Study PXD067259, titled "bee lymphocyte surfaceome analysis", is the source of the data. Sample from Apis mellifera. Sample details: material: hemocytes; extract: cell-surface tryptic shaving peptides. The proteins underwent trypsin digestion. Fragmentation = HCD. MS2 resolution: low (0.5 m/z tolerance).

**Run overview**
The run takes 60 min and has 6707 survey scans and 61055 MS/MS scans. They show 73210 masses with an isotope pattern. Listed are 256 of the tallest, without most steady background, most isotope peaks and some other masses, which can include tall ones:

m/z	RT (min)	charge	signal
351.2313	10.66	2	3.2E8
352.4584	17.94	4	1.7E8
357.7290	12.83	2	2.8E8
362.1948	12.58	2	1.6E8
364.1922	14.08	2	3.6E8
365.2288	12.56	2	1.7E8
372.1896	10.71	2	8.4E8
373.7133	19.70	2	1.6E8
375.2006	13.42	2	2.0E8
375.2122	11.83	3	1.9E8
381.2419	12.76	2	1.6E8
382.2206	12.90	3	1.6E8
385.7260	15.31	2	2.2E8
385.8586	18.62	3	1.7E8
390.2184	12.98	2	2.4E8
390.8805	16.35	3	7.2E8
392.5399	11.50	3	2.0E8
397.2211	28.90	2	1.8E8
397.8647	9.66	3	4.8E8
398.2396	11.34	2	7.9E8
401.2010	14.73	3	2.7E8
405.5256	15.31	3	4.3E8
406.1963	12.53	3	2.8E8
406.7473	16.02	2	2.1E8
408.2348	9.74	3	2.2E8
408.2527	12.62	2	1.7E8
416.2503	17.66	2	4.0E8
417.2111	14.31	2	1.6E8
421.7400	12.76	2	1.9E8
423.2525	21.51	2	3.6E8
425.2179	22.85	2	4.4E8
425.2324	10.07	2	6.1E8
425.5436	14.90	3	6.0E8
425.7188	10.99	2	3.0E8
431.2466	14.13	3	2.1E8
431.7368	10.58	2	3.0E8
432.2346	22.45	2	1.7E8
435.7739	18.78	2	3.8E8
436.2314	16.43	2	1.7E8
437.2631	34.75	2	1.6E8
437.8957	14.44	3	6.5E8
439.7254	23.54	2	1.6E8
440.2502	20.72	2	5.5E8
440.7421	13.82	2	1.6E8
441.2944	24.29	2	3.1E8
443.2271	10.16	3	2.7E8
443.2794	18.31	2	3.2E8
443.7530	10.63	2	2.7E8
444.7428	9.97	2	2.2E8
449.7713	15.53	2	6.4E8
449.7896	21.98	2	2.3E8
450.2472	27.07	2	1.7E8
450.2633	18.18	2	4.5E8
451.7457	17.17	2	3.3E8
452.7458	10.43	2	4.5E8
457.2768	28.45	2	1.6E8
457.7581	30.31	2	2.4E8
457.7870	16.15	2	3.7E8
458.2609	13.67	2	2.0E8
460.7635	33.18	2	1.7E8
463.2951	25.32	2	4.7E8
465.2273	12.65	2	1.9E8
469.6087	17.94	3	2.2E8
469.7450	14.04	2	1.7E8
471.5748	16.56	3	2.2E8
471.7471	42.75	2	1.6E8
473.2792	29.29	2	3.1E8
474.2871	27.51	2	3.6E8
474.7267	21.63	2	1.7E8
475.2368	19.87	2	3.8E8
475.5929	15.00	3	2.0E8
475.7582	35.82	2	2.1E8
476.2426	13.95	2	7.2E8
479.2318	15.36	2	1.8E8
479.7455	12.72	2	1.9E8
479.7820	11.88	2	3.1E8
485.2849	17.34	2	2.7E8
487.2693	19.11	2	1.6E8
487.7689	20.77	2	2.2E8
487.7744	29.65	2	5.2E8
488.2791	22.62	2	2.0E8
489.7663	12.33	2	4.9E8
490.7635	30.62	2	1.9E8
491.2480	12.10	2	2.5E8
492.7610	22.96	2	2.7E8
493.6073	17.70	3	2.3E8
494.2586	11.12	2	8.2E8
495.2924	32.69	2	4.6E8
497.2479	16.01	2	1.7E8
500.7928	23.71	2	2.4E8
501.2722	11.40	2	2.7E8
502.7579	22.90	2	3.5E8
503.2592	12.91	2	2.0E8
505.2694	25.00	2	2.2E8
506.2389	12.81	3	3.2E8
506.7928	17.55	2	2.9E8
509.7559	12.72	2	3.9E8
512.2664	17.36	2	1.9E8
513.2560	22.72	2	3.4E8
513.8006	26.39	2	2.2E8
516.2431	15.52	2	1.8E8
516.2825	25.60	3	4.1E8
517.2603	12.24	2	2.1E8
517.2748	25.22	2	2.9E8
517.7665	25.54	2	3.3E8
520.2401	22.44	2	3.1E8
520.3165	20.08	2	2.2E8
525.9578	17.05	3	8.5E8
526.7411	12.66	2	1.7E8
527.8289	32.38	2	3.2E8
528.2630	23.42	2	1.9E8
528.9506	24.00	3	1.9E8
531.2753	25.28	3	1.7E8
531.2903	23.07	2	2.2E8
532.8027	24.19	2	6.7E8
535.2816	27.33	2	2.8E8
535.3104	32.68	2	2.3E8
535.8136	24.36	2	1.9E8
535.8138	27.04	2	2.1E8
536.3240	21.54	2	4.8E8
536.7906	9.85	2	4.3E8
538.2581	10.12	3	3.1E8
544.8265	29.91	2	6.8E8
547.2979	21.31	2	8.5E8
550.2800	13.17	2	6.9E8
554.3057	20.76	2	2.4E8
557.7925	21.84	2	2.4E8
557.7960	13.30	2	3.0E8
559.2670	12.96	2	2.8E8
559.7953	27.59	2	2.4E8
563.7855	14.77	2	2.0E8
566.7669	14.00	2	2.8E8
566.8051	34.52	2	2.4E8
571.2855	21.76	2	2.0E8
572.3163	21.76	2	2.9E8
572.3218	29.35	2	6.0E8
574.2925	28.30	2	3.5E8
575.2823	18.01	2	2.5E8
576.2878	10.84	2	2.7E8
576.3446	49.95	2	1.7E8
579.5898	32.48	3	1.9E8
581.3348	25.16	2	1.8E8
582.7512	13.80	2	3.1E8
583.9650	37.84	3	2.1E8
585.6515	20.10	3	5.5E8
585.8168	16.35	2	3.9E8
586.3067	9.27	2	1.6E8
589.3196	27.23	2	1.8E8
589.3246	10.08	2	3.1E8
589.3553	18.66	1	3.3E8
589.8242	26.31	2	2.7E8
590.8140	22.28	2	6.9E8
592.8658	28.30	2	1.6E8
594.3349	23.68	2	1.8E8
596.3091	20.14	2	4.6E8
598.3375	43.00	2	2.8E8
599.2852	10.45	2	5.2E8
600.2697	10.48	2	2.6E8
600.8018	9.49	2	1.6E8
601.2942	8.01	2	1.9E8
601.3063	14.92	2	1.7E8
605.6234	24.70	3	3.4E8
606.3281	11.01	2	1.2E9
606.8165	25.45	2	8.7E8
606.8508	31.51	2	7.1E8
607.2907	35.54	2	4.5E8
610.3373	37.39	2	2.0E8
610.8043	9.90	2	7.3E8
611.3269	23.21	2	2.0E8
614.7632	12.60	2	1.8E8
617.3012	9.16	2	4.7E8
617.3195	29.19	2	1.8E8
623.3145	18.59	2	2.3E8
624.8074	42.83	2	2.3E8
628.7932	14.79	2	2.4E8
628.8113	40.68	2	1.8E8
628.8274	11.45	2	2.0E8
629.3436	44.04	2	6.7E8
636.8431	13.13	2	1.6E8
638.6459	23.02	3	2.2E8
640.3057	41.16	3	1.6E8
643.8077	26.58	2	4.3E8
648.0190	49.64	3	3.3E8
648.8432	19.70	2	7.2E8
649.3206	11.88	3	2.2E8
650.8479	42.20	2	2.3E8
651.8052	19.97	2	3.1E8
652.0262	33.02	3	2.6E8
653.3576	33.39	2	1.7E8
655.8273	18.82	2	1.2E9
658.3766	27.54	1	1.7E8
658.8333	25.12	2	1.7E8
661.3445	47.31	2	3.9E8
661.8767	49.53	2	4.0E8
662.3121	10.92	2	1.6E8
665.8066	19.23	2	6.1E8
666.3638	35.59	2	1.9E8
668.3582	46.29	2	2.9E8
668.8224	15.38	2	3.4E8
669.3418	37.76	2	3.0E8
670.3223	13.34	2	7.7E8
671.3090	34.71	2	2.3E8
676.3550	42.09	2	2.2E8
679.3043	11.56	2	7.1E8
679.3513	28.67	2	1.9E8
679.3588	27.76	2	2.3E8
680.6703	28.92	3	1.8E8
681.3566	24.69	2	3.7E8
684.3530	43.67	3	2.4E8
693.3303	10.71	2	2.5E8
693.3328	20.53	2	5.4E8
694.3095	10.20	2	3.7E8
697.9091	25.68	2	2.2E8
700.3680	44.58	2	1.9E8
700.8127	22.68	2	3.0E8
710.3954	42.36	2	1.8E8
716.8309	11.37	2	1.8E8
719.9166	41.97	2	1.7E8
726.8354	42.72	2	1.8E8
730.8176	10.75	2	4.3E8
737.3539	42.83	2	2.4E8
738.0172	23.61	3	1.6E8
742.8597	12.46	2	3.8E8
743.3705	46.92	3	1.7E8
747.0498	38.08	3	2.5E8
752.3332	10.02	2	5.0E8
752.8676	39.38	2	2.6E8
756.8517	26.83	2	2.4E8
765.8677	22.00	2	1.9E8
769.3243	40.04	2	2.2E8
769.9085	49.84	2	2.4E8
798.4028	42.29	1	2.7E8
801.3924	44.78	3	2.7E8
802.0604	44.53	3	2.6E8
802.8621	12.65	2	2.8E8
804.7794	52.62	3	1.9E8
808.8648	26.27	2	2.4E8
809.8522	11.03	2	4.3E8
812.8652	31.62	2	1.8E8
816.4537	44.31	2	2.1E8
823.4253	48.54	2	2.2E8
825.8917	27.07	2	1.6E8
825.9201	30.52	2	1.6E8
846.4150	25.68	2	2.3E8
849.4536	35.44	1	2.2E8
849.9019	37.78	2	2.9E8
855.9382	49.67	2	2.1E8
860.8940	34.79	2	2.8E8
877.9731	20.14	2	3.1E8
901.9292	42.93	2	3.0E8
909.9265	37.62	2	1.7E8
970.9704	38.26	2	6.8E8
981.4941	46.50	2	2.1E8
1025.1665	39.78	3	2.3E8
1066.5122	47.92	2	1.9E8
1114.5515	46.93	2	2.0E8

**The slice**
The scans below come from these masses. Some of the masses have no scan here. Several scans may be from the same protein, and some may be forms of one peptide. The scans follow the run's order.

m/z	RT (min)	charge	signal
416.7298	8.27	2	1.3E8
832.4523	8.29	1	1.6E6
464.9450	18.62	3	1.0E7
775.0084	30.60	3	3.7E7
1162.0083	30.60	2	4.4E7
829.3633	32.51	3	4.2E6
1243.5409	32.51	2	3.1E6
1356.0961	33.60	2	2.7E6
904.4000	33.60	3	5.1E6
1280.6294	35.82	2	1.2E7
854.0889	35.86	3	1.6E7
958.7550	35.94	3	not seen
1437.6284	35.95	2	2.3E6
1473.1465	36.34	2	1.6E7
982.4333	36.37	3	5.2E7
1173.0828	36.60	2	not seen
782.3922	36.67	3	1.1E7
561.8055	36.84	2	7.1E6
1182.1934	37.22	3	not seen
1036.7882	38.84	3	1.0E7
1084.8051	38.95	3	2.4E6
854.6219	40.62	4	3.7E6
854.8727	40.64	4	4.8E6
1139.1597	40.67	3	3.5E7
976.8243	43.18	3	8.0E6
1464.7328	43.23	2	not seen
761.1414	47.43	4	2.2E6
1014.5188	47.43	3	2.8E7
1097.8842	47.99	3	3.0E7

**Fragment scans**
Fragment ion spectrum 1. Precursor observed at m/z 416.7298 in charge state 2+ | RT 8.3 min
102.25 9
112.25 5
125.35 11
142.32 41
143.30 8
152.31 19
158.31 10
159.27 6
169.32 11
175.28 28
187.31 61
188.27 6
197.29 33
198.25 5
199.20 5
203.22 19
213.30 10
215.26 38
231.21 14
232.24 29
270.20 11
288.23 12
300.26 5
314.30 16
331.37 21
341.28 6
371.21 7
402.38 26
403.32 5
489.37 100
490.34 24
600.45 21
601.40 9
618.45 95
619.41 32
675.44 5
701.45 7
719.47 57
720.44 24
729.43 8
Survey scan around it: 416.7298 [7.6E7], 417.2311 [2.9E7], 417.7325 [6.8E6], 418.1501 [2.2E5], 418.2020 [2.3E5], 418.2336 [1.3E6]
Proposed peptides:
1. LTESAVGR (confidence 0.99)
Peaks accounted for:
y1	175.28
a2	187.31
b2-H2O	197.29
b2	215.26
y2	232.24
y3-NH3	314.30
y3	331.37
y4	402.38
y5	489.37
y5 13C	490.34
y6-H2O	600.45
y6	618.45
y6 13C	619.41
y7-H2O	701.45
y7	719.47
y7 13C	720.44

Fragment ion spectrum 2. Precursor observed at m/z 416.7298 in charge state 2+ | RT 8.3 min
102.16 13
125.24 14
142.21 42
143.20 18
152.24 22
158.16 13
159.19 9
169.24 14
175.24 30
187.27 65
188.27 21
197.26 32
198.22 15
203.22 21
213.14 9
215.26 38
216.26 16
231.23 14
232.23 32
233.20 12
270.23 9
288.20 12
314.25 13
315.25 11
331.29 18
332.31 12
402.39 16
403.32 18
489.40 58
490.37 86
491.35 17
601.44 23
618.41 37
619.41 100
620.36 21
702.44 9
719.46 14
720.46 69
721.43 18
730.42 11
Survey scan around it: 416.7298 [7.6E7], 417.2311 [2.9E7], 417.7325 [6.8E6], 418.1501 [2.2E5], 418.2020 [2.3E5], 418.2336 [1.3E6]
Same precursor as scan 1 and at about the same time. Recurring here: that scan's b2, y1, y2, y3, y4, y5, y6 and y7.
Proposed peptides:
1. LTESAVGR (confidence 0.99)
Peaks accounted for:
y1-NH3	158.16
y1	175.24
a2	187.27
b2-H2O	197.26
b2	215.26
y2	232.23
y3-NH3	314.25
y3	331.29
y4	402.39
a4	403.32
y5	489.40
b6	601.44
y6	618.41
y7-NH3	702.44
y7	719.46

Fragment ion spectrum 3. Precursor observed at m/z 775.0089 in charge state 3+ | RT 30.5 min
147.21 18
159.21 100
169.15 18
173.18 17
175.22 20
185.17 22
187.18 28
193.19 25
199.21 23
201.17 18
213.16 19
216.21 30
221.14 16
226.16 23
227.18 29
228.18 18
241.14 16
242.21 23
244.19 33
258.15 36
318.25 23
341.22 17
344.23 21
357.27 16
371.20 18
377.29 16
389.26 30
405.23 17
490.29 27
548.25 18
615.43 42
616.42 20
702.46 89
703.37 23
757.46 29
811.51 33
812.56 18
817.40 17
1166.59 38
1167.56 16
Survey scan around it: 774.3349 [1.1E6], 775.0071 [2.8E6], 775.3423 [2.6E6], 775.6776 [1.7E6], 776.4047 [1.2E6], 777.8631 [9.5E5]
Proposed peptides:
1. NENTGADGIWVGYEDPDTAGNK (confidence 0.90)
Peaks accounted for:
y1	147.21
immonium W	159.21
a2	216.21
b2-H2O	226.16
b2-NH3	227.18
b2	244.19
y3	318.25
b3-NH3	341.22
y4	389.26
y5	490.29
y7	702.46
y7 13C	703.37
y15++ or b15++	811.51
y8	817.40
y11	1166.59
y11 13C	1167.56

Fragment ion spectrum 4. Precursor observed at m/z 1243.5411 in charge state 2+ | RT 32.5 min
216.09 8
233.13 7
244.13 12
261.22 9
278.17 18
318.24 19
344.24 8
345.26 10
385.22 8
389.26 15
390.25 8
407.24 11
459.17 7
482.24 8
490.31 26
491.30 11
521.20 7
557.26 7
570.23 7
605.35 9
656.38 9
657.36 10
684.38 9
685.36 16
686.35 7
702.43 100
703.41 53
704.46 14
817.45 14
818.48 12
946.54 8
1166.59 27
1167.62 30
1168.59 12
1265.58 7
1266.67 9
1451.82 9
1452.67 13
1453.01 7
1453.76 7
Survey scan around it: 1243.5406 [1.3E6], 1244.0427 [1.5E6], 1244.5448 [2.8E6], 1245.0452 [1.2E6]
Against scan 3, this peptide measures about 163.06 Da heavier. The peaks in common include scan 3's y3, y4, y5, y7, y8 and y11. Moved by the same mass: that scan's b2 to 407.24 (b3 here).
Proposed peptides:
1. YNENTGADGIWVGYEDPDTAGNK (confidence 0.99)
Peaks accounted for:
y2-NH3	244.13
y2	261.22
b2	278.17
y3	318.24
y4	389.26
b3	407.24
y5	490.31
y5 13C	491.30
b4	521.20
y6	605.35
y7-H2O	684.38
y7-NH3	685.36
y7-NH3 13C	686.35
y7	702.43
y7 13C	703.41
y8	817.45
y9	946.54
y11	1166.59
y12	1265.58
y13	1451.82

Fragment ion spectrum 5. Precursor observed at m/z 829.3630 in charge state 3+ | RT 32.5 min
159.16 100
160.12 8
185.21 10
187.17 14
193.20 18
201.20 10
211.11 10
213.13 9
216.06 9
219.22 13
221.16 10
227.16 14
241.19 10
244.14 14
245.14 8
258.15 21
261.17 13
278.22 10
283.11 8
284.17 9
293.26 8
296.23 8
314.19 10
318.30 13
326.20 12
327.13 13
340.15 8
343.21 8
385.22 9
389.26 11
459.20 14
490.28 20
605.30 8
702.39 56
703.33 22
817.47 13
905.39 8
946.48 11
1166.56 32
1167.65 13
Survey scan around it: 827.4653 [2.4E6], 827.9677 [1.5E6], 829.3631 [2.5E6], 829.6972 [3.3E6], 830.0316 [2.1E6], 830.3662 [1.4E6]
The same neutral mass as scan 4, in a different charge state and at about the same time. Recurring here: scan 4's y2, y3, y4, y5, y7, y8, y9 and y11.
Proposed peptides:
1. YNENTGADGIWVGYEDPDTAGNK (confidence 0.90)
Peaks accounted for:
immonium W	159.16
y2-NH3	244.14
y2	261.17
b2	278.22
y3	318.30
y4	389.26
y5	490.28
y7	702.39
y7 13C	703.33
y8	817.47
b9-NH3	905.39
y9	946.48
y11	1166.56
y11 13C	1167.65

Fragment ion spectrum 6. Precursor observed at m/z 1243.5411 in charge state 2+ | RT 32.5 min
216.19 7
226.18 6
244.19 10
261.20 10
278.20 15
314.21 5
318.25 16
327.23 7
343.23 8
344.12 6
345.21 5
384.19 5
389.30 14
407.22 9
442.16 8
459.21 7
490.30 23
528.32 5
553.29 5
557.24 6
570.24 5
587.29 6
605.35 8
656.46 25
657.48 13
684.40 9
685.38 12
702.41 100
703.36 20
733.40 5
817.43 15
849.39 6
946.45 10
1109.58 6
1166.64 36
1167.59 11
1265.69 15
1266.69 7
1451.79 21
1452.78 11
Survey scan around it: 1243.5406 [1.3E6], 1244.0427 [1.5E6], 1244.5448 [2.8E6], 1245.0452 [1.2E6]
Same precursor as scan 4 and at about the same time. The peaks in common include scan 4's y4, y5, y7, y8, y9, y11, y12 and y13.
Proposed peptides:
1. YNENTGADGIWVGYEDPDTAGNK (confidence 0.99)
Peaks accounted for:
y2-NH3	244.19
y2 or b2-NH3	261.20
b2	278.20
y3	318.25
y4	389.30
b3	407.22
y5	490.30
y6-H2O	587.29
y7-H2O	684.40
y7-NH3	685.38
y7	702.41
y7 13C	703.36
b7-NH3	733.40
y8	817.43
y9	946.45
y10	1109.58
y11	1166.64
y11 13C	1167.59
y12	1265.69
y12 13C	1266.69
y13	1451.79
y13 13C	1452.78

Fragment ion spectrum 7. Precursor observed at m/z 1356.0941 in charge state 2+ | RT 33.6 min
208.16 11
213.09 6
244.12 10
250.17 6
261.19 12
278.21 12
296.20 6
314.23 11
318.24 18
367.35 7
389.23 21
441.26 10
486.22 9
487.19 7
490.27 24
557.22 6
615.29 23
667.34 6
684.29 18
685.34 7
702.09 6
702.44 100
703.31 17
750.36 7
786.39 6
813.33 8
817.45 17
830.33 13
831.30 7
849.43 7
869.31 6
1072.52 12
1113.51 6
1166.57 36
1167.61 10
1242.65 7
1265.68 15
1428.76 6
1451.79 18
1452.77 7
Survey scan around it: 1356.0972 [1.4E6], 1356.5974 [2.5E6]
Against scan 4, this peptide measures about 225.11 Da heavier. Shared peaks include scan 4's y2, y3, y5, y7, y8, y11, y12 and y13.
Proposed peptides:
1. QPYNENTGADGIWVGYEDPDTAGNK (confidence 0.90)
Peaks accounted for:
b2-H2O	208.16
y2-NH3	244.12
y2	261.19
y3	318.24
y4 or b3	389.23
b4-NH3	486.22
y5	490.27
b5-NH3	615.29
y7	702.44
y7 13C	703.31
y8	817.45
b7-NH3	830.33
b7-NH3 13C	831.30
b10-H2O	1072.52
y11	1166.57
y11 13C	1167.61
b12-H2O	1242.65
y12	1265.68
b13-H2O	1428.76
y13	1451.79
y13 13C	1452.77

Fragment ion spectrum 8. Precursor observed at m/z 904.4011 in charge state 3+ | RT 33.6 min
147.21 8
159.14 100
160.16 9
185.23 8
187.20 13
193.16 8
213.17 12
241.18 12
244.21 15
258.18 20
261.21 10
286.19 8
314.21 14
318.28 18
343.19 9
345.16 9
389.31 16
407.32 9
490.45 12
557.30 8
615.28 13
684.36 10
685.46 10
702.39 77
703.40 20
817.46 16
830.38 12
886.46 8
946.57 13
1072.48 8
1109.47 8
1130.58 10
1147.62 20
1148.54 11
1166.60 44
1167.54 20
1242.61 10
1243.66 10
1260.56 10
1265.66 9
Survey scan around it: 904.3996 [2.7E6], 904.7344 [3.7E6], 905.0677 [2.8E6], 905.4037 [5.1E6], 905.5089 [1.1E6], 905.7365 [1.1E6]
Same neutral mass as scan 7, at another charge and at about the same time. The peaks in common include scan 7's y2, y3, y5, y7, y8, y11 and y12.
Proposed peptides:
1. QPYNENTGADGIWVGYEDPDTAGNK (confidence 0.99)
Peaks accounted for:
y1	147.21
immonium W	159.14
y2-NH3	244.21
y2	261.21
y3	318.28
y4 or b3	389.31
y5	490.45
b5-NH3	615.28
y7-H2O	684.36
y7-NH3	685.46
y7	702.39
y7 13C	703.40
y8	817.46
b7-NH3	830.38
b8-H2O	886.46
y9	946.57
b10-H2O	1072.48
y10	1109.47
b11-NH3	1130.58
b11	1147.62
y11	1166.60
y11 13C	1167.54
b12-H2O	1242.61
b12	1260.56
y12	1265.66

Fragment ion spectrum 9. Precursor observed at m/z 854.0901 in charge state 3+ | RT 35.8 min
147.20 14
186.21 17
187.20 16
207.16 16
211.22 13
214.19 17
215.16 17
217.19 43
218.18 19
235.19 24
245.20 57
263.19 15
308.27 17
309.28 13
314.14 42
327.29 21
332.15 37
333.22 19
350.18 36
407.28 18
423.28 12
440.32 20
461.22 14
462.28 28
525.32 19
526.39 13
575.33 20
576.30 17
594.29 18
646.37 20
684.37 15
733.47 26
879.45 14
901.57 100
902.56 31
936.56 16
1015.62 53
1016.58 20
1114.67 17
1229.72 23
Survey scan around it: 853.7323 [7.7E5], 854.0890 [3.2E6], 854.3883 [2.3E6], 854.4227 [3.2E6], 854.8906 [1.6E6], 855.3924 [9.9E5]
Proposed peptides:
1. LTSESQISGVPPIVTDGPGAEGPHTN (confidence 0.90)
Peaks accounted for:
y3++	186.21
y5++	263.19
y9++	440.32
y5	525.32
b6	646.37
y9	879.45
y19++	901.57
y10	936.56

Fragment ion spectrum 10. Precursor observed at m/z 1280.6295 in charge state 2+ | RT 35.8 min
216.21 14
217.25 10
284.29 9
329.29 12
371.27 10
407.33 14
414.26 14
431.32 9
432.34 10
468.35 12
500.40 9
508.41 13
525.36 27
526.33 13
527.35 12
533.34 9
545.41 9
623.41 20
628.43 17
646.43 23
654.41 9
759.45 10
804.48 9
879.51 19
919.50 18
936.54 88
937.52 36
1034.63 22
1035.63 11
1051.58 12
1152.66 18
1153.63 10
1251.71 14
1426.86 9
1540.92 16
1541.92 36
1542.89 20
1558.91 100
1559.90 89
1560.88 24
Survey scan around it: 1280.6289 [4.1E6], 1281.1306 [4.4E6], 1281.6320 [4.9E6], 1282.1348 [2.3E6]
The same neutral mass as scan 9, at another charge and at about the same time. Recurring here: scan 9's b6, y5, y9 and y10.
Proposed peptides:
1. LTSESQISGVPPIVTDGPGAEGPHTN (confidence 0.99)
Peaks accounted for:
y2-H2O	216.21
b3-H2O	284.29
y3	371.27
b4-NH3	414.26
b4	431.32
y4	468.35
b5-H2O	500.40
y5-NH3	508.41
y5	525.36
b6-H2O	628.43
b6	646.43
y6	654.41
b7	759.45
y9	879.51
y10-NH3	919.50
y10	936.54
y10 13C	937.52
y11	1051.58
y12	1152.66
y12 13C	1153.63
y13	1251.71
y16-H2O	1540.92
y16-NH3	1541.92
y16-NH3 13C	1542.89
y16	1558.91
y16 13C	1559.90

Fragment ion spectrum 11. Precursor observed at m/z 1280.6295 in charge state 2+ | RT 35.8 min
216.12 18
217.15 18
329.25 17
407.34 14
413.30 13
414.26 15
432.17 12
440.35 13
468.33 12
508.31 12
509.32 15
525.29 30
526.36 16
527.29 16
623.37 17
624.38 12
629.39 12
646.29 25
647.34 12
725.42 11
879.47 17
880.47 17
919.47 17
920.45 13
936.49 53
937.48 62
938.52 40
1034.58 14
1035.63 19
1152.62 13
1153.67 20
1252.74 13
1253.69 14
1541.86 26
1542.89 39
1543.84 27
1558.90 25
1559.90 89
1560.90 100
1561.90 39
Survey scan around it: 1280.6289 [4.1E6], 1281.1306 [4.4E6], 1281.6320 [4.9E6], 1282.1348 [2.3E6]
The same precursor as scan 10 and at about the same time. Shared peaks include that scan's b6, y4, y5, y9, y10, y12 and y16.
Proposed peptides:
1. LTSESQISGVPPIVTDGPGAEGPHTN (confidence 0.90)
Peaks accounted for:
y2-H2O	216.12
y2-NH3	217.15
b4-H2O	413.30
b4-NH3	414.26
y4	468.33
y5-NH3	508.31
y5	525.29
b6-NH3	629.39
b6	646.29
b6 13C	647.34
y7	725.42
y9	879.47
y10-NH3	919.47
y10-NH3 13C	920.45
y10	936.49
y12	1152.62
y16-NH3	1541.86
y16	1558.90

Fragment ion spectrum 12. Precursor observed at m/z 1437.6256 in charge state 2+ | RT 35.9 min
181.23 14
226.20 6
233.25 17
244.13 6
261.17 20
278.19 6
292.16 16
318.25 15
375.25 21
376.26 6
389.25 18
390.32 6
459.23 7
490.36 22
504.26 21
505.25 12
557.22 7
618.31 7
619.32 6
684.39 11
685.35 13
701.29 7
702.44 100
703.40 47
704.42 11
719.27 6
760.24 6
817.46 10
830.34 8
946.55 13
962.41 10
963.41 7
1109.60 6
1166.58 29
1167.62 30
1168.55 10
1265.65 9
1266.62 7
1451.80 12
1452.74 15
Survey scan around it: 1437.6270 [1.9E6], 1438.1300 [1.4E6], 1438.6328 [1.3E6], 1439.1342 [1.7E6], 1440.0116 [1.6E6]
Relative to scan 8, this peptide measures about 163.06 Da heavier. The peaks in common include that scan's y3, y5, y7, y8, y9, y10, y11 and y12.
Proposed peptides:
1. YQPYNENTGADGIWVGYEDPDTAGNK (confidence 0.90)
Peaks accounted for:
y2-NH3	244.13
y2	261.17
b2	292.16
y3	318.25
y4 or b3	389.25
y5	490.36
y7-H2O	684.39
y7-NH3	685.35
y7	702.44
y7 13C	703.40
y8	817.46
y9	946.55
y10	1109.60
y11	1166.58
y12	1265.65
y12 13C	1266.62
y13	1451.80

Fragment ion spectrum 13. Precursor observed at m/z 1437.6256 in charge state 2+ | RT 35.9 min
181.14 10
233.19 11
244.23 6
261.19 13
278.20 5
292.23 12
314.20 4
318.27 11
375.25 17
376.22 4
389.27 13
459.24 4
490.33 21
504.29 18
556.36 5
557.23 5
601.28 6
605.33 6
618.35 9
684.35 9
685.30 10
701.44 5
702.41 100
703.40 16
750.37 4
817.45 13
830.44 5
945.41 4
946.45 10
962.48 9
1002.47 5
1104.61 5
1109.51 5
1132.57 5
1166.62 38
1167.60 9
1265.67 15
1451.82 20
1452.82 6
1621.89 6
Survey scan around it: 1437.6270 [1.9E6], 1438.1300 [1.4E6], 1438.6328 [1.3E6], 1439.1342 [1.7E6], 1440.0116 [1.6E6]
Same precursor as scan 12 and at about the same time. The peaks in common include scan 12's y5, y7, y8, y9, y10, y11, y12 and y13.
Proposed peptides:
1. YQPYNENTGADGIWVGYEDPDTAGNK (confidence 0.99)
Peaks accounted for:
y2-NH3	244.23
y2	261.19
b2	292.23
y3	318.27
b3 or y4	389.27
y5	490.33
y6	605.33
y7-H2O	684.35
y7-NH3	685.30
y7	702.41
y7 13C	703.40
y8	817.45
y9	946.45
y10	1109.51
y11	1166.62
y11 13C	1167.60
y12	1265.67
y13	1451.82
y13 13C	1452.82
y15	1621.89

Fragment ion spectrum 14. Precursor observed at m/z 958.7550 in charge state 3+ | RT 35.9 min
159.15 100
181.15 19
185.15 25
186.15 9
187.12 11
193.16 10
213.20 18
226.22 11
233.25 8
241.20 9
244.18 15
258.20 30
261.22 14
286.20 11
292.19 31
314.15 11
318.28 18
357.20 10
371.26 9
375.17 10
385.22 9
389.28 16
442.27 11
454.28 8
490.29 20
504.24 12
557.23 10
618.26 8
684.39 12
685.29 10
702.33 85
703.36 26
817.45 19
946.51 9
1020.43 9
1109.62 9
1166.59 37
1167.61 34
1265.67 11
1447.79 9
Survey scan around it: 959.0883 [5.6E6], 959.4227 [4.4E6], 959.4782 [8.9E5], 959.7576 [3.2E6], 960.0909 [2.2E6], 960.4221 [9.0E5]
Same neutral mass as scan 12, at another charge and at about the same time. The peaks in common include that scan's y3, y5, y7, y8, y9, y10, y11 and y12.
Proposed peptides:
1. YQPYNENTGADGIWVGYEDPDTAGNK (confidence 0.90)
Peaks accounted for:
immonium W	159.15
y2-NH3	244.18
y2	261.22
b2	292.19
y3	318.28
b3-H2O or y4-H2O	371.26
y4 or b3	389.28
y5	490.29
y7-H2O	684.39
y7	702.33
y7 13C	703.36
y8	817.45
y9	946.51
b18-H2O++	1020.43
y10	1109.62
y11	1166.59
y11 13C	1167.61
y12	1265.67

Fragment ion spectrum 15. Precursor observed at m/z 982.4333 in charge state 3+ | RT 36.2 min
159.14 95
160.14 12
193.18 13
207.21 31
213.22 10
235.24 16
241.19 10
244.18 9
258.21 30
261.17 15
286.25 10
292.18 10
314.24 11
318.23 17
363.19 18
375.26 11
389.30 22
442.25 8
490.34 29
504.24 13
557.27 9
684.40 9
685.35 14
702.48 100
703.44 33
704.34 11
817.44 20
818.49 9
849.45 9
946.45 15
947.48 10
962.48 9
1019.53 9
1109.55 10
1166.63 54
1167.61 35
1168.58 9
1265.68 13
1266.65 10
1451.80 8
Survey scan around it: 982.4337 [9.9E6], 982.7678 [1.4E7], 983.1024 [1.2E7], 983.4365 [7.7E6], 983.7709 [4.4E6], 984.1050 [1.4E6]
Compared with scan 14, the neutral mass is about 71.03 Da heavier. Recurring here: that scan's y3, y5, y7, y8, y9, y10, y11 and y12. Moved by the same mass: that scan's b2 to 363.19 (b3 here).
Proposed peptides:
1. AYQPYNENTGADGIWVGYEDPDTAGNK (confidence 0.99)
Peaks accounted for:
immonium W	159.14
a2	207.21
b2	235.24
y2-NH3	244.18
y2	261.17
y3	318.23
b3	363.19
y4	389.30
b4-H2O	442.25
y5	490.34
y7-H2O	684.40
y7-NH3	685.35
y7	702.48
y7 13C	703.44
y8	817.44
y8 13C	818.49
b7-NH3	849.45
y9	946.45
y9 13C	947.48
b8-H2O	962.48
y10	1109.55
y11	1166.63
y11 13C	1167.61
y12	1265.68
y12 13C	1266.65
y13	1451.80

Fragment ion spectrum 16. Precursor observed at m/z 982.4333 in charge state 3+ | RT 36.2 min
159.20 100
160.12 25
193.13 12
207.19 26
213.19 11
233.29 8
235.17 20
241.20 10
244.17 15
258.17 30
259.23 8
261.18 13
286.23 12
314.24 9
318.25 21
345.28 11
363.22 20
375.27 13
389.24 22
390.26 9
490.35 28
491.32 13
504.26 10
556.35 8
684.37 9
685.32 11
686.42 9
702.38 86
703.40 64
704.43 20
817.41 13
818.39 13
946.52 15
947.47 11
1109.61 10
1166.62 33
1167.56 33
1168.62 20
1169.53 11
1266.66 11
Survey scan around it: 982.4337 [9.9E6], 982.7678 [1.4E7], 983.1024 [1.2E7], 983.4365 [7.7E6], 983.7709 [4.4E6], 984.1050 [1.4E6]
The same precursor as scan 15 and at about the same time. Shared peaks include scan 15's y3, y4, y5, y7, y8, y9, y10 and y11.
Proposed peptides:
1. AYQPYNENTGADGIWVGYEDPDTAGNK (confidence 0.90)
Peaks accounted for:
immonium W	159.20
a2	207.19
b2	235.17
y2-NH3	244.17
y2	261.18
y3	318.25
b3-H2O	345.28
b3	363.22
y4	389.24
y5	490.35
y7-H2O	684.37
y7-NH3	685.32
y7	702.38
y8	817.41
y9	946.52
y9 13C	947.47
y10	1109.61
y11	1166.62

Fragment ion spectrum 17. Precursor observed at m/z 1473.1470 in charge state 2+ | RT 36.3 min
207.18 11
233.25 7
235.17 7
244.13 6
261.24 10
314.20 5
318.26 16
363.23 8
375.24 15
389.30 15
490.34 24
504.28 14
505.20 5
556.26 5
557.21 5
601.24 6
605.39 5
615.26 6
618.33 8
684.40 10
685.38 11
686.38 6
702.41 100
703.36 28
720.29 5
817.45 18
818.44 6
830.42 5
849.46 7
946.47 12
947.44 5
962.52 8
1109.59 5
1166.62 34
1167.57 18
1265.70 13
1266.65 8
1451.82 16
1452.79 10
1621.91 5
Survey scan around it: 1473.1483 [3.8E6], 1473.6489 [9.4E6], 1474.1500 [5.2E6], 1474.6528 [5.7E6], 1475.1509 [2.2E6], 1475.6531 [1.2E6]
Same neutral mass as scan 15, at another charge and at about the same time. Shared peaks include that scan's y5, y7, y8, y9, y10, y11, y12 and y13.
Proposed peptides:
1. AYQPYNENTGADGIWVGYEDPDTAGNK (confidence 0.99)
Peaks accounted for:
a2	207.18
b2	235.17
y2-NH3	244.13
y2	261.24
y3	318.26
b3	363.23
y4	389.30
y5	490.34
y7-H2O	684.40
y7-NH3	685.38
y7-NH3 13C	686.38
y7	702.41
y7 13C	703.36
b6-NH3	720.29
y8	817.45
y8 13C	818.44
b7-NH3	849.46
y9	946.47
y9 13C	947.44
b8-H2O	962.52
y10	1109.59
y11	1166.62
y11 13C	1167.57
y12	1265.70
y12 13C	1266.65
y13	1451.82
y13 13C	1452.79
y15	1621.91

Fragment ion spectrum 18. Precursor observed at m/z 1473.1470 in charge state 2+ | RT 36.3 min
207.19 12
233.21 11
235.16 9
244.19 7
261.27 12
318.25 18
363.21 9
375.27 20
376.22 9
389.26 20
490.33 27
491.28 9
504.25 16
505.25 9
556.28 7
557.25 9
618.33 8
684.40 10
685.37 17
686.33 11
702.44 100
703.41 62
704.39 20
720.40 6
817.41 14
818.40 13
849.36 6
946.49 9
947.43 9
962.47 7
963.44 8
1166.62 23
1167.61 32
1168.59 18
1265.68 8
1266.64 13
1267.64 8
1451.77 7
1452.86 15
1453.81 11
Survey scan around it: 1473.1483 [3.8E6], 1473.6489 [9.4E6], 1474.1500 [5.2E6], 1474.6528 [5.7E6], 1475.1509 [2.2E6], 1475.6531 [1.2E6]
Same precursor as scan 17 and at about the same time. The peaks in common include that scan's y4, y5, y7, y8, y9, y11, y12 and y13.
Proposed peptides:
1. AYQPYNENTGADGIWVGYEDPDTAGNK (confidence 0.90)
Peaks accounted for:
a2	207.19
b2	235.16
y2-NH3	244.19
y2	261.27
y3	318.25
b3	363.21
y4	389.26
y5	490.33
y5 13C	491.28
y7-H2O	684.40
y7-NH3	685.37
y7	702.44
b6-NH3	720.40
y8	817.41
b7-NH3	849.36
y9	946.49
b8-H2O	962.47
b8-NH3	963.44
y11	1166.62
y12	1265.68
y13	1451.77

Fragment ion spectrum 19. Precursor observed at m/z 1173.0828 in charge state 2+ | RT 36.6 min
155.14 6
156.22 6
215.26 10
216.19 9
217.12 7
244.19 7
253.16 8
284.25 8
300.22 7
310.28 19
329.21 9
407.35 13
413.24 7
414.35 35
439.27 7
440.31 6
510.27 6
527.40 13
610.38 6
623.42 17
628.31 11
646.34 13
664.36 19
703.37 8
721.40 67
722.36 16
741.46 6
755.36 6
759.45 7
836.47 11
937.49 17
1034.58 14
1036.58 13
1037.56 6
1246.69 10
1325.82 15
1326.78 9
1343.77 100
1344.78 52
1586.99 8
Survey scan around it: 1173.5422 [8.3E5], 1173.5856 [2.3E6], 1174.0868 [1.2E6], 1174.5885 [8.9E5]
Compared with scan 10, this peptide measures about 215.09 Da lighter. Shared peaks include that scan's b6 and b7. Moved by the same mass: that scan's y4 to 253.16 (y2 here), y5 to 310.28 (y3 here), y6 to 439.27 (y4 here), y9 to 664.36 (y7 here), y10 to 721.40 (y8 here).
Proposed peptides:
1. LTSESQISGVPPIVTDGPGAEGPH (confidence 0.99)
Peaks accounted for:
b2	215.26
y2	253.16
b3-H2O	284.25
y3	310.28
b4-H2O	413.24
y4	439.27
y5	510.27
b6-H2O	628.31
b6	646.34
y7	664.36
y8-H2O	703.37
y8	721.40
y8 13C	722.36
b7-H2O	741.46
b7	759.45
y9	836.47
y10	937.49
y11	1036.58
y11 13C	1037.56
y13	1246.69
y14-H2O	1325.82
y14-H2O 13C	1326.78
y14	1343.77
y14 13C	1344.78
y17	1586.99

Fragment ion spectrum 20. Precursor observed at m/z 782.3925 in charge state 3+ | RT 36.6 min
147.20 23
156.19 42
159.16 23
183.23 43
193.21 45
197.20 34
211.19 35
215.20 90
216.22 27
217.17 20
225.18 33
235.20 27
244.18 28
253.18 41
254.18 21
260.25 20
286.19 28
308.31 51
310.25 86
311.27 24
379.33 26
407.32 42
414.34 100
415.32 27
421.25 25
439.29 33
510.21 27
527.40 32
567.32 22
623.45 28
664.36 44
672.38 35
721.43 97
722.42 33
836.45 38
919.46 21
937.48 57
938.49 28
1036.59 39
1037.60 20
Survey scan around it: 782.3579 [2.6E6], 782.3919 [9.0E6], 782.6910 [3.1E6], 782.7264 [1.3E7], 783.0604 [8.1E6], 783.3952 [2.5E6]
The same neutral mass as scan 19, at another charge and at about the same time. The peaks in common include that scan's y3, y4, y5, y7, y8, y9, y10 and y11.
Proposed peptides:
1. LTSESQISGVPPIVTDGPGAEGPH (confidence 0.99)
Peaks accounted for:
y1	156.19
b2-H2O	197.20
b2	215.20
y2-H2O	235.20
y2	253.18
y3	310.25
y4-H2O	421.25
y4	439.29
y5	510.21
y6	567.32
y7	664.36
y14++	672.38
y8	721.43
y8 13C	722.42
y9	836.45
y10-H2O	919.46
y10	937.48
y10 13C	938.49
y11	1036.59
y11 13C	1037.60

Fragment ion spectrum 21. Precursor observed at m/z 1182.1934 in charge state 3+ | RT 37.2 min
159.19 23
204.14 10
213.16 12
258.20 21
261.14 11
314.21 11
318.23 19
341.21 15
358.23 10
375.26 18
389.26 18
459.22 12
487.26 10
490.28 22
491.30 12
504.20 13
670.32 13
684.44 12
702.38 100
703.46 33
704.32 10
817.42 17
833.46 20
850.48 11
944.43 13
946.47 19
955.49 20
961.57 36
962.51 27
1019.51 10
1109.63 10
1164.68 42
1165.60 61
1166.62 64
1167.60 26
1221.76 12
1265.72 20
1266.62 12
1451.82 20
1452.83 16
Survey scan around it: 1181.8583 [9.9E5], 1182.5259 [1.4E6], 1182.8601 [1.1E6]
Proposed peptides:
1. KYGSYAYQPYNENTGADGIWVGYEDPDTAGNK via the M+1 peak (confidence 0.90)
Peaks accounted for:
immonium W	159.19
y2	261.14
y3	318.23
y4	389.26
y5	490.28
b6	670.32
y7-H2O	684.44
y7	702.38
y7 13C	703.46
y8	817.42
b7	833.46
b8-NH3	944.43
y9	946.47
b8	961.57
b8 13C	962.51
y10	1109.63
y11	1166.62
y11 13C	1167.60
b10	1221.76
y12	1265.72
y12 13C	1266.62
y13	1451.82
y13 13C	1452.83

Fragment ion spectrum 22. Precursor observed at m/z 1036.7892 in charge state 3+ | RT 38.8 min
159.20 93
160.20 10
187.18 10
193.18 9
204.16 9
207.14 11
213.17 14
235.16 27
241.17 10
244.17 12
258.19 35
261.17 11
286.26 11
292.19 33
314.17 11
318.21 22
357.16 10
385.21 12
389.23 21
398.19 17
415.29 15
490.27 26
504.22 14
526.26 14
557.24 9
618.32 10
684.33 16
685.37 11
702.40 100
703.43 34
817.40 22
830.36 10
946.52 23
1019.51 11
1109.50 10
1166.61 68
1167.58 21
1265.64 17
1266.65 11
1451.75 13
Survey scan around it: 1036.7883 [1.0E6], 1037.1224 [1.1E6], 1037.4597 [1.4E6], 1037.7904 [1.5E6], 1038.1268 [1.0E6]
Relative to scan 17, the neutral mass is about 163.07 Da heavier. The peaks in common include that scan's y5, y7, y8, y9, y10, y11, y12 and y13. Shifted by that mass: scan 17's b2 to 398.19 (b3 here), b3 to 526.26 (b4 here).
Proposed peptides:
1. YAYQPYNENTGADGIWVGYEDPDTAGNK (confidence 0.99)
Peaks accounted for:
immonium W	159.20
a2	207.14
b2	235.16
y2-NH3	244.17
y2	261.17
y3	318.21
y4	389.23
b3	398.19
y5	490.27
b4	526.26
y7-H2O	684.33
y7	702.40
y7 13C	703.43
y8	817.40
y9	946.52
y10	1109.50
y11	1166.61
y11 13C	1167.58
y12	1265.64
y12 13C	1266.65
y13	1451.75

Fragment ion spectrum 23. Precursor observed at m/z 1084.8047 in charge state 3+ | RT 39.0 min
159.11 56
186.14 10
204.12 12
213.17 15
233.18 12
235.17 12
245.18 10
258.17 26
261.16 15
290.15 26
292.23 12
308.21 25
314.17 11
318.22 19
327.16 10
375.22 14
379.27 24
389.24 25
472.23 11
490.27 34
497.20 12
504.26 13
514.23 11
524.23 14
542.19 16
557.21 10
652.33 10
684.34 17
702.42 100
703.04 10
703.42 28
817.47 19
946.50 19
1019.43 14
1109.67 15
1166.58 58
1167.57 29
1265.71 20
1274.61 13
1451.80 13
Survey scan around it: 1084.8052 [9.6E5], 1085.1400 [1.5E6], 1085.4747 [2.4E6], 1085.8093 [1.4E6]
Relative to scan 22, this peptide measures about 144.05 Da heavier. Shared peaks include scan 22's y5, y7, y8, y9, y10, y11, y12 and y13. Shifted by that mass: that scan's b2 to 379.27 (b4 here), b3 to 542.19 (b5 here).
Proposed peptides:
1. GSYAYQPYNENTGADGIWVGYEDPDTAGNK (confidence 0.90)
Peaks accounted for:
immonium W	159.11
y2	261.16
b3-H2O	290.15
b3	308.21
y3	318.22
b4	379.27
y4	389.24
y5	490.27
b5-H2O	524.23
b5	542.19
b6-H2O	652.33
y7-H2O	684.34
y7	702.42
y8	817.47
y9	946.50
y10	1109.67
y11	1166.58
y11 13C	1167.57
y12	1265.71
y13	1451.80

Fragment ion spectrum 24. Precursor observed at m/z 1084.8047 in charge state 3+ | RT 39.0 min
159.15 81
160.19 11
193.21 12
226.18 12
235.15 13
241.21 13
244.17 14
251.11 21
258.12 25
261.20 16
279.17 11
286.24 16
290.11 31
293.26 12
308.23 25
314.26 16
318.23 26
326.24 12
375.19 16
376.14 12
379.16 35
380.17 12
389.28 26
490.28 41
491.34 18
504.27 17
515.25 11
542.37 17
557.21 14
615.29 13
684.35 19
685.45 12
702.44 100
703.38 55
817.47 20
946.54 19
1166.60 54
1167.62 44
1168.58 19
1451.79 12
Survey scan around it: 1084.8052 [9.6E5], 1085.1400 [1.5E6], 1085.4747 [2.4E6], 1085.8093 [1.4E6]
The same precursor as scan 23 and at about the same time. The peaks in common include that scan's y3, y4, y5, y7, y8, y9, y11 and y13.
Proposed peptides:
1. GSYAYQPYNENTGADGIWVGYEDPDTAGNK (confidence 0.90)
Peaks accounted for:
immonium W	159.15
y2-NH3	244.17
y2	261.20
b3-H2O	290.11
b3	308.23
y3	318.23
b4	379.16
b4 13C	380.17
y4	389.28
y5	490.28
y5 13C	491.34
b5	542.37
y7-H2O	684.35
y7	702.44
y7 13C	703.38
y8	817.47
y9	946.54
y11	1166.60
y11 13C	1167.62
y13	1451.79

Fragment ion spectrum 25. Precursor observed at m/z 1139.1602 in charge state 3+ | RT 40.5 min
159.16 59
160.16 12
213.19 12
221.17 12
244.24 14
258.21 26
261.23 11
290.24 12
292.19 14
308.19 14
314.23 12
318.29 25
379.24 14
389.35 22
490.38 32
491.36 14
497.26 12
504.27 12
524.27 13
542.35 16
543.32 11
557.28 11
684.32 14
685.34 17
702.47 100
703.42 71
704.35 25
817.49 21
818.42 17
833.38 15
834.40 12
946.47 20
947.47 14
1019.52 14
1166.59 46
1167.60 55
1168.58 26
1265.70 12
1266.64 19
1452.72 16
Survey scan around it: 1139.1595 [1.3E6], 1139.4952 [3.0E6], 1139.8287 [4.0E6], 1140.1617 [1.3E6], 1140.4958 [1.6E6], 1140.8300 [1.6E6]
Relative to scan 23, the neutral mass is about 163.07 Da heavier. Shared peaks include scan 23's y3, y4, y5, y7, y8, y9, y11 and y12. Moved by the same mass: that scan's b4 to 542.35 (b5 here).
Proposed peptides:
1. YGSYAYQPYNENTGADGIWVGYEDPDTAGNK (confidence 0.90)
Peaks accounted for:
immonium W	159.16
b2	221.17
y2-NH3	244.24
y2	261.23
b3-H2O	290.24
b3	308.19
y3	318.29
y4	389.35
y5	490.38
y5 13C	491.36
b5-H2O	524.27
b5	542.35
y7-NH3	685.34
y7	702.47
y8	817.49
b7	833.38
y9	946.47
y9 13C	947.47
y11	1166.59
y12	1265.70

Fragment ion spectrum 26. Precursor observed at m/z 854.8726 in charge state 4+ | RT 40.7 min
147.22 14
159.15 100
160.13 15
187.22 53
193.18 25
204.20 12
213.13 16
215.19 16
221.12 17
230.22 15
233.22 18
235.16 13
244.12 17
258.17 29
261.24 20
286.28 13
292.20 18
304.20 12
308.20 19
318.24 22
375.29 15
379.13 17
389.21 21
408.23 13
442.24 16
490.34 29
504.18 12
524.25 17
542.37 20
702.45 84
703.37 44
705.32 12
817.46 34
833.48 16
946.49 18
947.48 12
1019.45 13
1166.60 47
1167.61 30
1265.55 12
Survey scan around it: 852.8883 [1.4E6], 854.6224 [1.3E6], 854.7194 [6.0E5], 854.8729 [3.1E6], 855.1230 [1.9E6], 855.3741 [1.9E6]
Proposed peptides:
1. YGSYAYQPYNENTGADGIWVGYEDPDTAGNK via the M+1 peak (confidence 0.98)
Peaks accounted for:
y1	147.22
immonium W	159.15
a2	193.18
b2	221.12
y2-NH3	244.12
y2	261.24
b3	308.20
y3	318.24
y4	389.21
y5	490.34
b5-H2O	524.25
b5	542.37
y7	702.45
y7 13C	703.37
b6	705.32
y8	817.46
b7	833.48
y9	946.49
y9 13C	947.48
y11	1166.60
y11 13C	1167.61
y12	1265.55

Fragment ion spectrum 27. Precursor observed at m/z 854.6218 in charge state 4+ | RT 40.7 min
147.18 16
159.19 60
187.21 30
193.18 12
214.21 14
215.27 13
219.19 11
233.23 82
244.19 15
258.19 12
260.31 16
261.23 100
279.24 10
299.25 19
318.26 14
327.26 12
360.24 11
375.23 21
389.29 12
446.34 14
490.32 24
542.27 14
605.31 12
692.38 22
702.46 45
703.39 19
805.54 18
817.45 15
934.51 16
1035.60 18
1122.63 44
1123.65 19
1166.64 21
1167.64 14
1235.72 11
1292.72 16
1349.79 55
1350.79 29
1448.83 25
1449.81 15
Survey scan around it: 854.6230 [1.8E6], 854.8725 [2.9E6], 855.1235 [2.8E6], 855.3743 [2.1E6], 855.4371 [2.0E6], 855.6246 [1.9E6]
Same neutral mass as scan 25, in a different charge state and at about the same time. Recurring here: scan 25's b5, y2, y3, y4, y5, y7, y8 and y11.
Proposed peptides:
1. YGSYAYQPYNENTGADGIWVGYEDPDTAGNK (confidence 0.90)
Peaks accounted for:
y1	147.18
immonium W	159.19
a2	193.18
y2-NH3	244.19
y2	261.23
y3	318.26
y4	389.29
y5	490.32
b5	542.27
y6	605.31
y7	702.46
y7 13C	703.39
y8	817.45
y11	1166.64
y11 13C	1167.64
b22++	1235.72

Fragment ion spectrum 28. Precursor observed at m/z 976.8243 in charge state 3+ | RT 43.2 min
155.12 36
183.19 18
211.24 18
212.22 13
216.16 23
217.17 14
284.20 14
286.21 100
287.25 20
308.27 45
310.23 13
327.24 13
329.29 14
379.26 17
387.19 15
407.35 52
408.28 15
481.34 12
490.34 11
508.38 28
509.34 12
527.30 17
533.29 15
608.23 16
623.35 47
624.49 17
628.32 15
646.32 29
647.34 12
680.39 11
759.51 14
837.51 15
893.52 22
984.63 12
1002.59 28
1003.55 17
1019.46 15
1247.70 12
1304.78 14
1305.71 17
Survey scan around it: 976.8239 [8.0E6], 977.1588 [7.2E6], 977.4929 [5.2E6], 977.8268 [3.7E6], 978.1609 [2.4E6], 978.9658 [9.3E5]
Against scan 9, the neutral mass is about 368.20 Da heavier. The peaks in common include that scan's b6. Moved by the same mass: scan 9's y5 to 893.52 (y9 here), y9 to 1247.70 (y13 here), y10 to 1304.78 (y14 here).
Proposed peptides:
1. LTSESQISGVPPIVTDGPGAEGPHTNTPGL (confidence 0.90)
Peaks accounted for:
b4++	216.16
b3-H2O	284.20
y3	286.21
y4	387.19
b6-H2O	628.32
b6	646.32
b6 13C	647.34
b7	759.51
y9	893.52
b10	1002.59
b10 13C	1003.55
y13	1247.70
y14	1304.78

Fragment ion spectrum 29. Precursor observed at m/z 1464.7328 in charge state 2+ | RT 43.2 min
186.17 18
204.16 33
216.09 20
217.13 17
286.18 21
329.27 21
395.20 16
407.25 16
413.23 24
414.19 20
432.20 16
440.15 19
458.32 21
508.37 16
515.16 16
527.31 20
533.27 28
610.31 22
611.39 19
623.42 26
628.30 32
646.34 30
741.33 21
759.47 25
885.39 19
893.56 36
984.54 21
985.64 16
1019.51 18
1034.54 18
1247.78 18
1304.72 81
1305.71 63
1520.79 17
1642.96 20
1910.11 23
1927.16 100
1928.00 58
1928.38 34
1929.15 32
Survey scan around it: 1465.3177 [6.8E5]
The same neutral mass as scan 28, in a different charge state and at about the same time. Shared peaks include that scan's b6, b7, y3, y9, y13 and y14.
Proposed peptides:
1. LTSESQISGVPPIVTDGPGAEGPHTNTPGL (confidence 0.90)
Peaks accounted for:
y3	286.18
b4-H2O	413.23
b6-H2O	628.30
b6	646.34
b7-H2O	741.33
b7	759.47
b9-H2O	885.39
y9	893.56
b10-H2O	984.54
y13	1247.78
y14	1304.72
y14 13C	1305.71
y16	1520.79
y20	1927.16
y20 13C	1928.00

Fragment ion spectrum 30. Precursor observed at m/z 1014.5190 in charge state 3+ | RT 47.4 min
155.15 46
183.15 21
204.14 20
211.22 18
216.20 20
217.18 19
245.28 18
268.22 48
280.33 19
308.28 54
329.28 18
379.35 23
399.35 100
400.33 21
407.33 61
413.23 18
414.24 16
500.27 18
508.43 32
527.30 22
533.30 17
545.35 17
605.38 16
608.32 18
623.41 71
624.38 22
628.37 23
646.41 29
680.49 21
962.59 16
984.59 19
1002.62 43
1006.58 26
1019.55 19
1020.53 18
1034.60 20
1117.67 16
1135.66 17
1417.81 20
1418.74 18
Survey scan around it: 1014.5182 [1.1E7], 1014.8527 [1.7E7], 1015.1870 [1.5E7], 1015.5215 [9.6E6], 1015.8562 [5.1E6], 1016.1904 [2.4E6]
Against scan 28, the neutral mass is about 113.08 Da heavier. Shared peaks include that scan's b4++, b6 and b10. Shifted by that mass: scan 28's y3 to 399.35 (y4 here), y9 to 1006.58 (y10 here), y14 to 1417.81 (y15 here).
Proposed peptides:
1. LTSESQISGVPPIVTDGPGAEGPHTNTPGLL (confidence 0.90)
Peaks accounted for:
b4++	216.20
y2	245.28
y4	399.35
y4 13C	400.33
b4-H2O	413.23
y5 or b5-H2O	500.27
b6-H2O	628.37
b6	646.41
b10-H2O	984.59
b10	1002.62
y10	1006.58
y11-H2O	1117.67
y11	1135.66
y15	1417.81
y15 13C	1418.74

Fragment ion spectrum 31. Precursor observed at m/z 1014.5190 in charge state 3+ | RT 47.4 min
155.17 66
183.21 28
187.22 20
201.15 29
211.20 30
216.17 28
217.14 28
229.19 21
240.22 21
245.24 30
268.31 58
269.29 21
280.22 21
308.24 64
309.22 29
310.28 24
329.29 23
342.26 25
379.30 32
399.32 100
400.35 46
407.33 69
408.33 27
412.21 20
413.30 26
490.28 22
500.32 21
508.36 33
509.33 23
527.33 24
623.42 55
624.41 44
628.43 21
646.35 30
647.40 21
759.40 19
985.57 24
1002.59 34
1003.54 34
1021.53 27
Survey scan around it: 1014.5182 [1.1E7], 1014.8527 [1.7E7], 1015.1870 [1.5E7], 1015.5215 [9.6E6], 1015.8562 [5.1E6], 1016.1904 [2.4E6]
The same precursor as scan 30 and at about the same time. Recurring here: scan 30's b6, b10, y2 and y4.
Proposed peptides:
1. LTSESQISGVPPIVTDGPGAEGPHTNTPGLL (confidence 0.60)
Peaks accounted for:
a2	187.22
y2	245.24
y4	399.32
b4-H2O	413.30
a5	490.28
y5	500.32
b6-H2O	628.43
b6	646.35
b7	759.40
b10-NH3	985.57
b10	1002.59

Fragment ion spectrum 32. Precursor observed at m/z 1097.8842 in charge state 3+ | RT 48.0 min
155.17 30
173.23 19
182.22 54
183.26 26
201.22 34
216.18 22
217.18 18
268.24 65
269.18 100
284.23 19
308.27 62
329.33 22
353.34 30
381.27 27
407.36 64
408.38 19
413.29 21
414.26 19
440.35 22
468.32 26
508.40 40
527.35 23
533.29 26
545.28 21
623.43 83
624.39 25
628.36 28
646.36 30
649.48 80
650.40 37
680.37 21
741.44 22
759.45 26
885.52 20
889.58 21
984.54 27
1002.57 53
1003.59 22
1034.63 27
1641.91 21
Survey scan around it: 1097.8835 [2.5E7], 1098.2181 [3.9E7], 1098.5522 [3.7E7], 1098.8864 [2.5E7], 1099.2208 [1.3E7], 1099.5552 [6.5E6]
Against scan 30, the neutral mass is about 250.10 Da heavier. Recurring here: that scan's b4++, b6 and b10. Moved by the same mass: that scan's y4 to 649.48 (y6 here).
Proposed peptides:
1. LTSESQISGVPPIVTDGPGAEGPHTNTPGLLSY (confidence 0.60)
Peaks accounted for:
y1	182.22
b4++	216.18
y2	269.18
b3-H2O	284.23
b4-H2O	413.29
b6-H2O	628.36
b6	646.36
y6	649.48
y6 13C	650.40
b7-H2O	741.44
b7	759.45
b9-H2O	885.52
b10-H2O	984.54
b10	1002.57
b10 13C	1003.59

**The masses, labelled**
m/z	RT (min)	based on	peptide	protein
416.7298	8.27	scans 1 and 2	LTESAVGR	Chitinase-like protein EN03 isoform X1 (A0A7M7IRR6)
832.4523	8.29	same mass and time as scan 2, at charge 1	LTESAVGR	Chitinase-like protein EN03 isoform X1 (A0A7M7IRR6)
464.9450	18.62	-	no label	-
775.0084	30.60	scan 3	NENTGADGIWVGYEDPDTAGNK	Chitinase-like protein EN03 isoform X1 (A0A7M7IRR6)
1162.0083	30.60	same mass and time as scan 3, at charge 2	NENTGADGIWVGYEDPDTAGNK	Chitinase-like protein EN03 isoform X1 (A0A7M7IRR6)
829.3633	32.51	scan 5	YNENTGADGIWVGYEDPDTAGNK	Chitinase-like protein EN03 isoform X1 (A0A7M7IRR6)
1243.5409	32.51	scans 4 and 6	YNENTGADGIWVGYEDPDTAGNK	Chitinase-like protein EN03 isoform X1 (A0A7M7IRR6)
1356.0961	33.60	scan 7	QPYNENTGADGIWVGYEDPDTAGNK	Chitinase-like protein EN03 isoform X1 (A0A7M7IRR6)
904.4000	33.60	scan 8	QPYNENTGADGIWVGYEDPDTAGNK	Chitinase-like protein EN03 isoform X1 (A0A7M7IRR6)
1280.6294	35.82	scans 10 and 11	LTSESQISGVPPIVTDGPGAEGPHTN	Chitinase-like protein EN03 isoform X1 (A0A7M7IRR6)
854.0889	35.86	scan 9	LTSESQISGVPPIVTDGPGAEGPHTN	Chitinase-like protein EN03 isoform X1 (A0A7M7IRR6)
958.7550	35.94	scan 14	YQPYNENTGADGIWVGYEDPDTAGNK	Chitinase-like protein EN03 isoform X1 (A0A7M7IRR6)
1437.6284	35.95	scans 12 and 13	YQPYNENTGADGIWVGYEDPDTAGNK	Chitinase-like protein EN03 isoform X1 (A0A7M7IRR6)
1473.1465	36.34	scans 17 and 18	AYQPYNENTGADGIWVGYEDPDTAGNK	Chitinase-like protein EN03 isoform X1 (A0A7M7IRR6)
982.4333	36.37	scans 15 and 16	AYQPYNENTGADGIWVGYEDPDTAGNK	Chitinase-like protein EN03 isoform X1 (A0A7M7IRR6)
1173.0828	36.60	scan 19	LTSESQISGVPPIVTDGPGAEGPH	Chitinase-like protein EN03 isoform X1 (A0A7M7IRR6)
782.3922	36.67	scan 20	LTSESQISGVPPIVTDGPGAEGPH	Chitinase-like protein EN03 isoform X1 (A0A7M7IRR6)
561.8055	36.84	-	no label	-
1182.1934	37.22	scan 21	KYGSYAYQPYNENTGADGIWVGYEDPDTAGNK via the M+1 peak	Chitinase-like protein EN03 isoform X1 (A0A7M7IRR6)
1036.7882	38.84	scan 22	YAYQPYNENTGADGIWVGYEDPDTAGNK	Chitinase-like protein EN03 isoform X1 (A0A7M7IRR6)
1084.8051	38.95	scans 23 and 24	GSYAYQPYNENTGADGIWVGYEDPDTAGNK	Chitinase-like protein EN03 isoform X1 (A0A7M7IRR6)
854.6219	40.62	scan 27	YGSYAYQPYNENTGADGIWVGYEDPDTAGNK	Chitinase-like protein EN03 isoform X1 (A0A7M7IRR6)
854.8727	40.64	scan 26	YGSYAYQPYNENTGADGIWVGYEDPDTAGNK via the M+1 peak	Chitinase-like protein EN03 isoform X1 (A0A7M7IRR6)
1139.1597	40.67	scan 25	YGSYAYQPYNENTGADGIWVGYEDPDTAGNK	Chitinase-like protein EN03 isoform X1 (A0A7M7IRR6)
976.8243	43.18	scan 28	LTSESQISGVPPIVTDGPGAEGPHTNTPGL	Chitinase-like protein EN03 isoform X1 (A0A7M7IRR6)
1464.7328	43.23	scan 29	LTSESQISGVPPIVTDGPGAEGPHTNTPGL	Chitinase-like protein EN03 isoform X1 (A0A7M7IRR6)
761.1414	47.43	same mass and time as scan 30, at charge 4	LTSESQISGVPPIVTDGPGAEGPHTNTPGLL	Chitinase-like protein EN03 isoform X1 (A0A7M7IRR6)
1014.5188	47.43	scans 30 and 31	LTSESQISGVPPIVTDGPGAEGPHTNTPGLL	Chitinase-like protein EN03 isoform X1 (A0A7M7IRR6)
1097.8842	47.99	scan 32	LTSESQISGVPPIVTDGPGAEGPHTNTPGLLSY (uncertain)	Chitinase-like protein EN03 isoform X1 (A0A7M7IRR6), if the peptide is right

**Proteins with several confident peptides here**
- Scans 1, 2, 3, 4, 5, 6, 7, 8, 9, 10, 11, 12, 13, 14, 15, 16, 17, 18, 19, 20, 21, 22, 23, 24, 25, 26, 27, 28, 29 and 30: 14 peptides of Chitinase-like protein EN03 isoform X1 (LOC413324, A0A7M7IRR6). These scans cover residues 316-346, 355-362 and 372-403 of its 444 residues. Scans 31 and 32 may belong here too.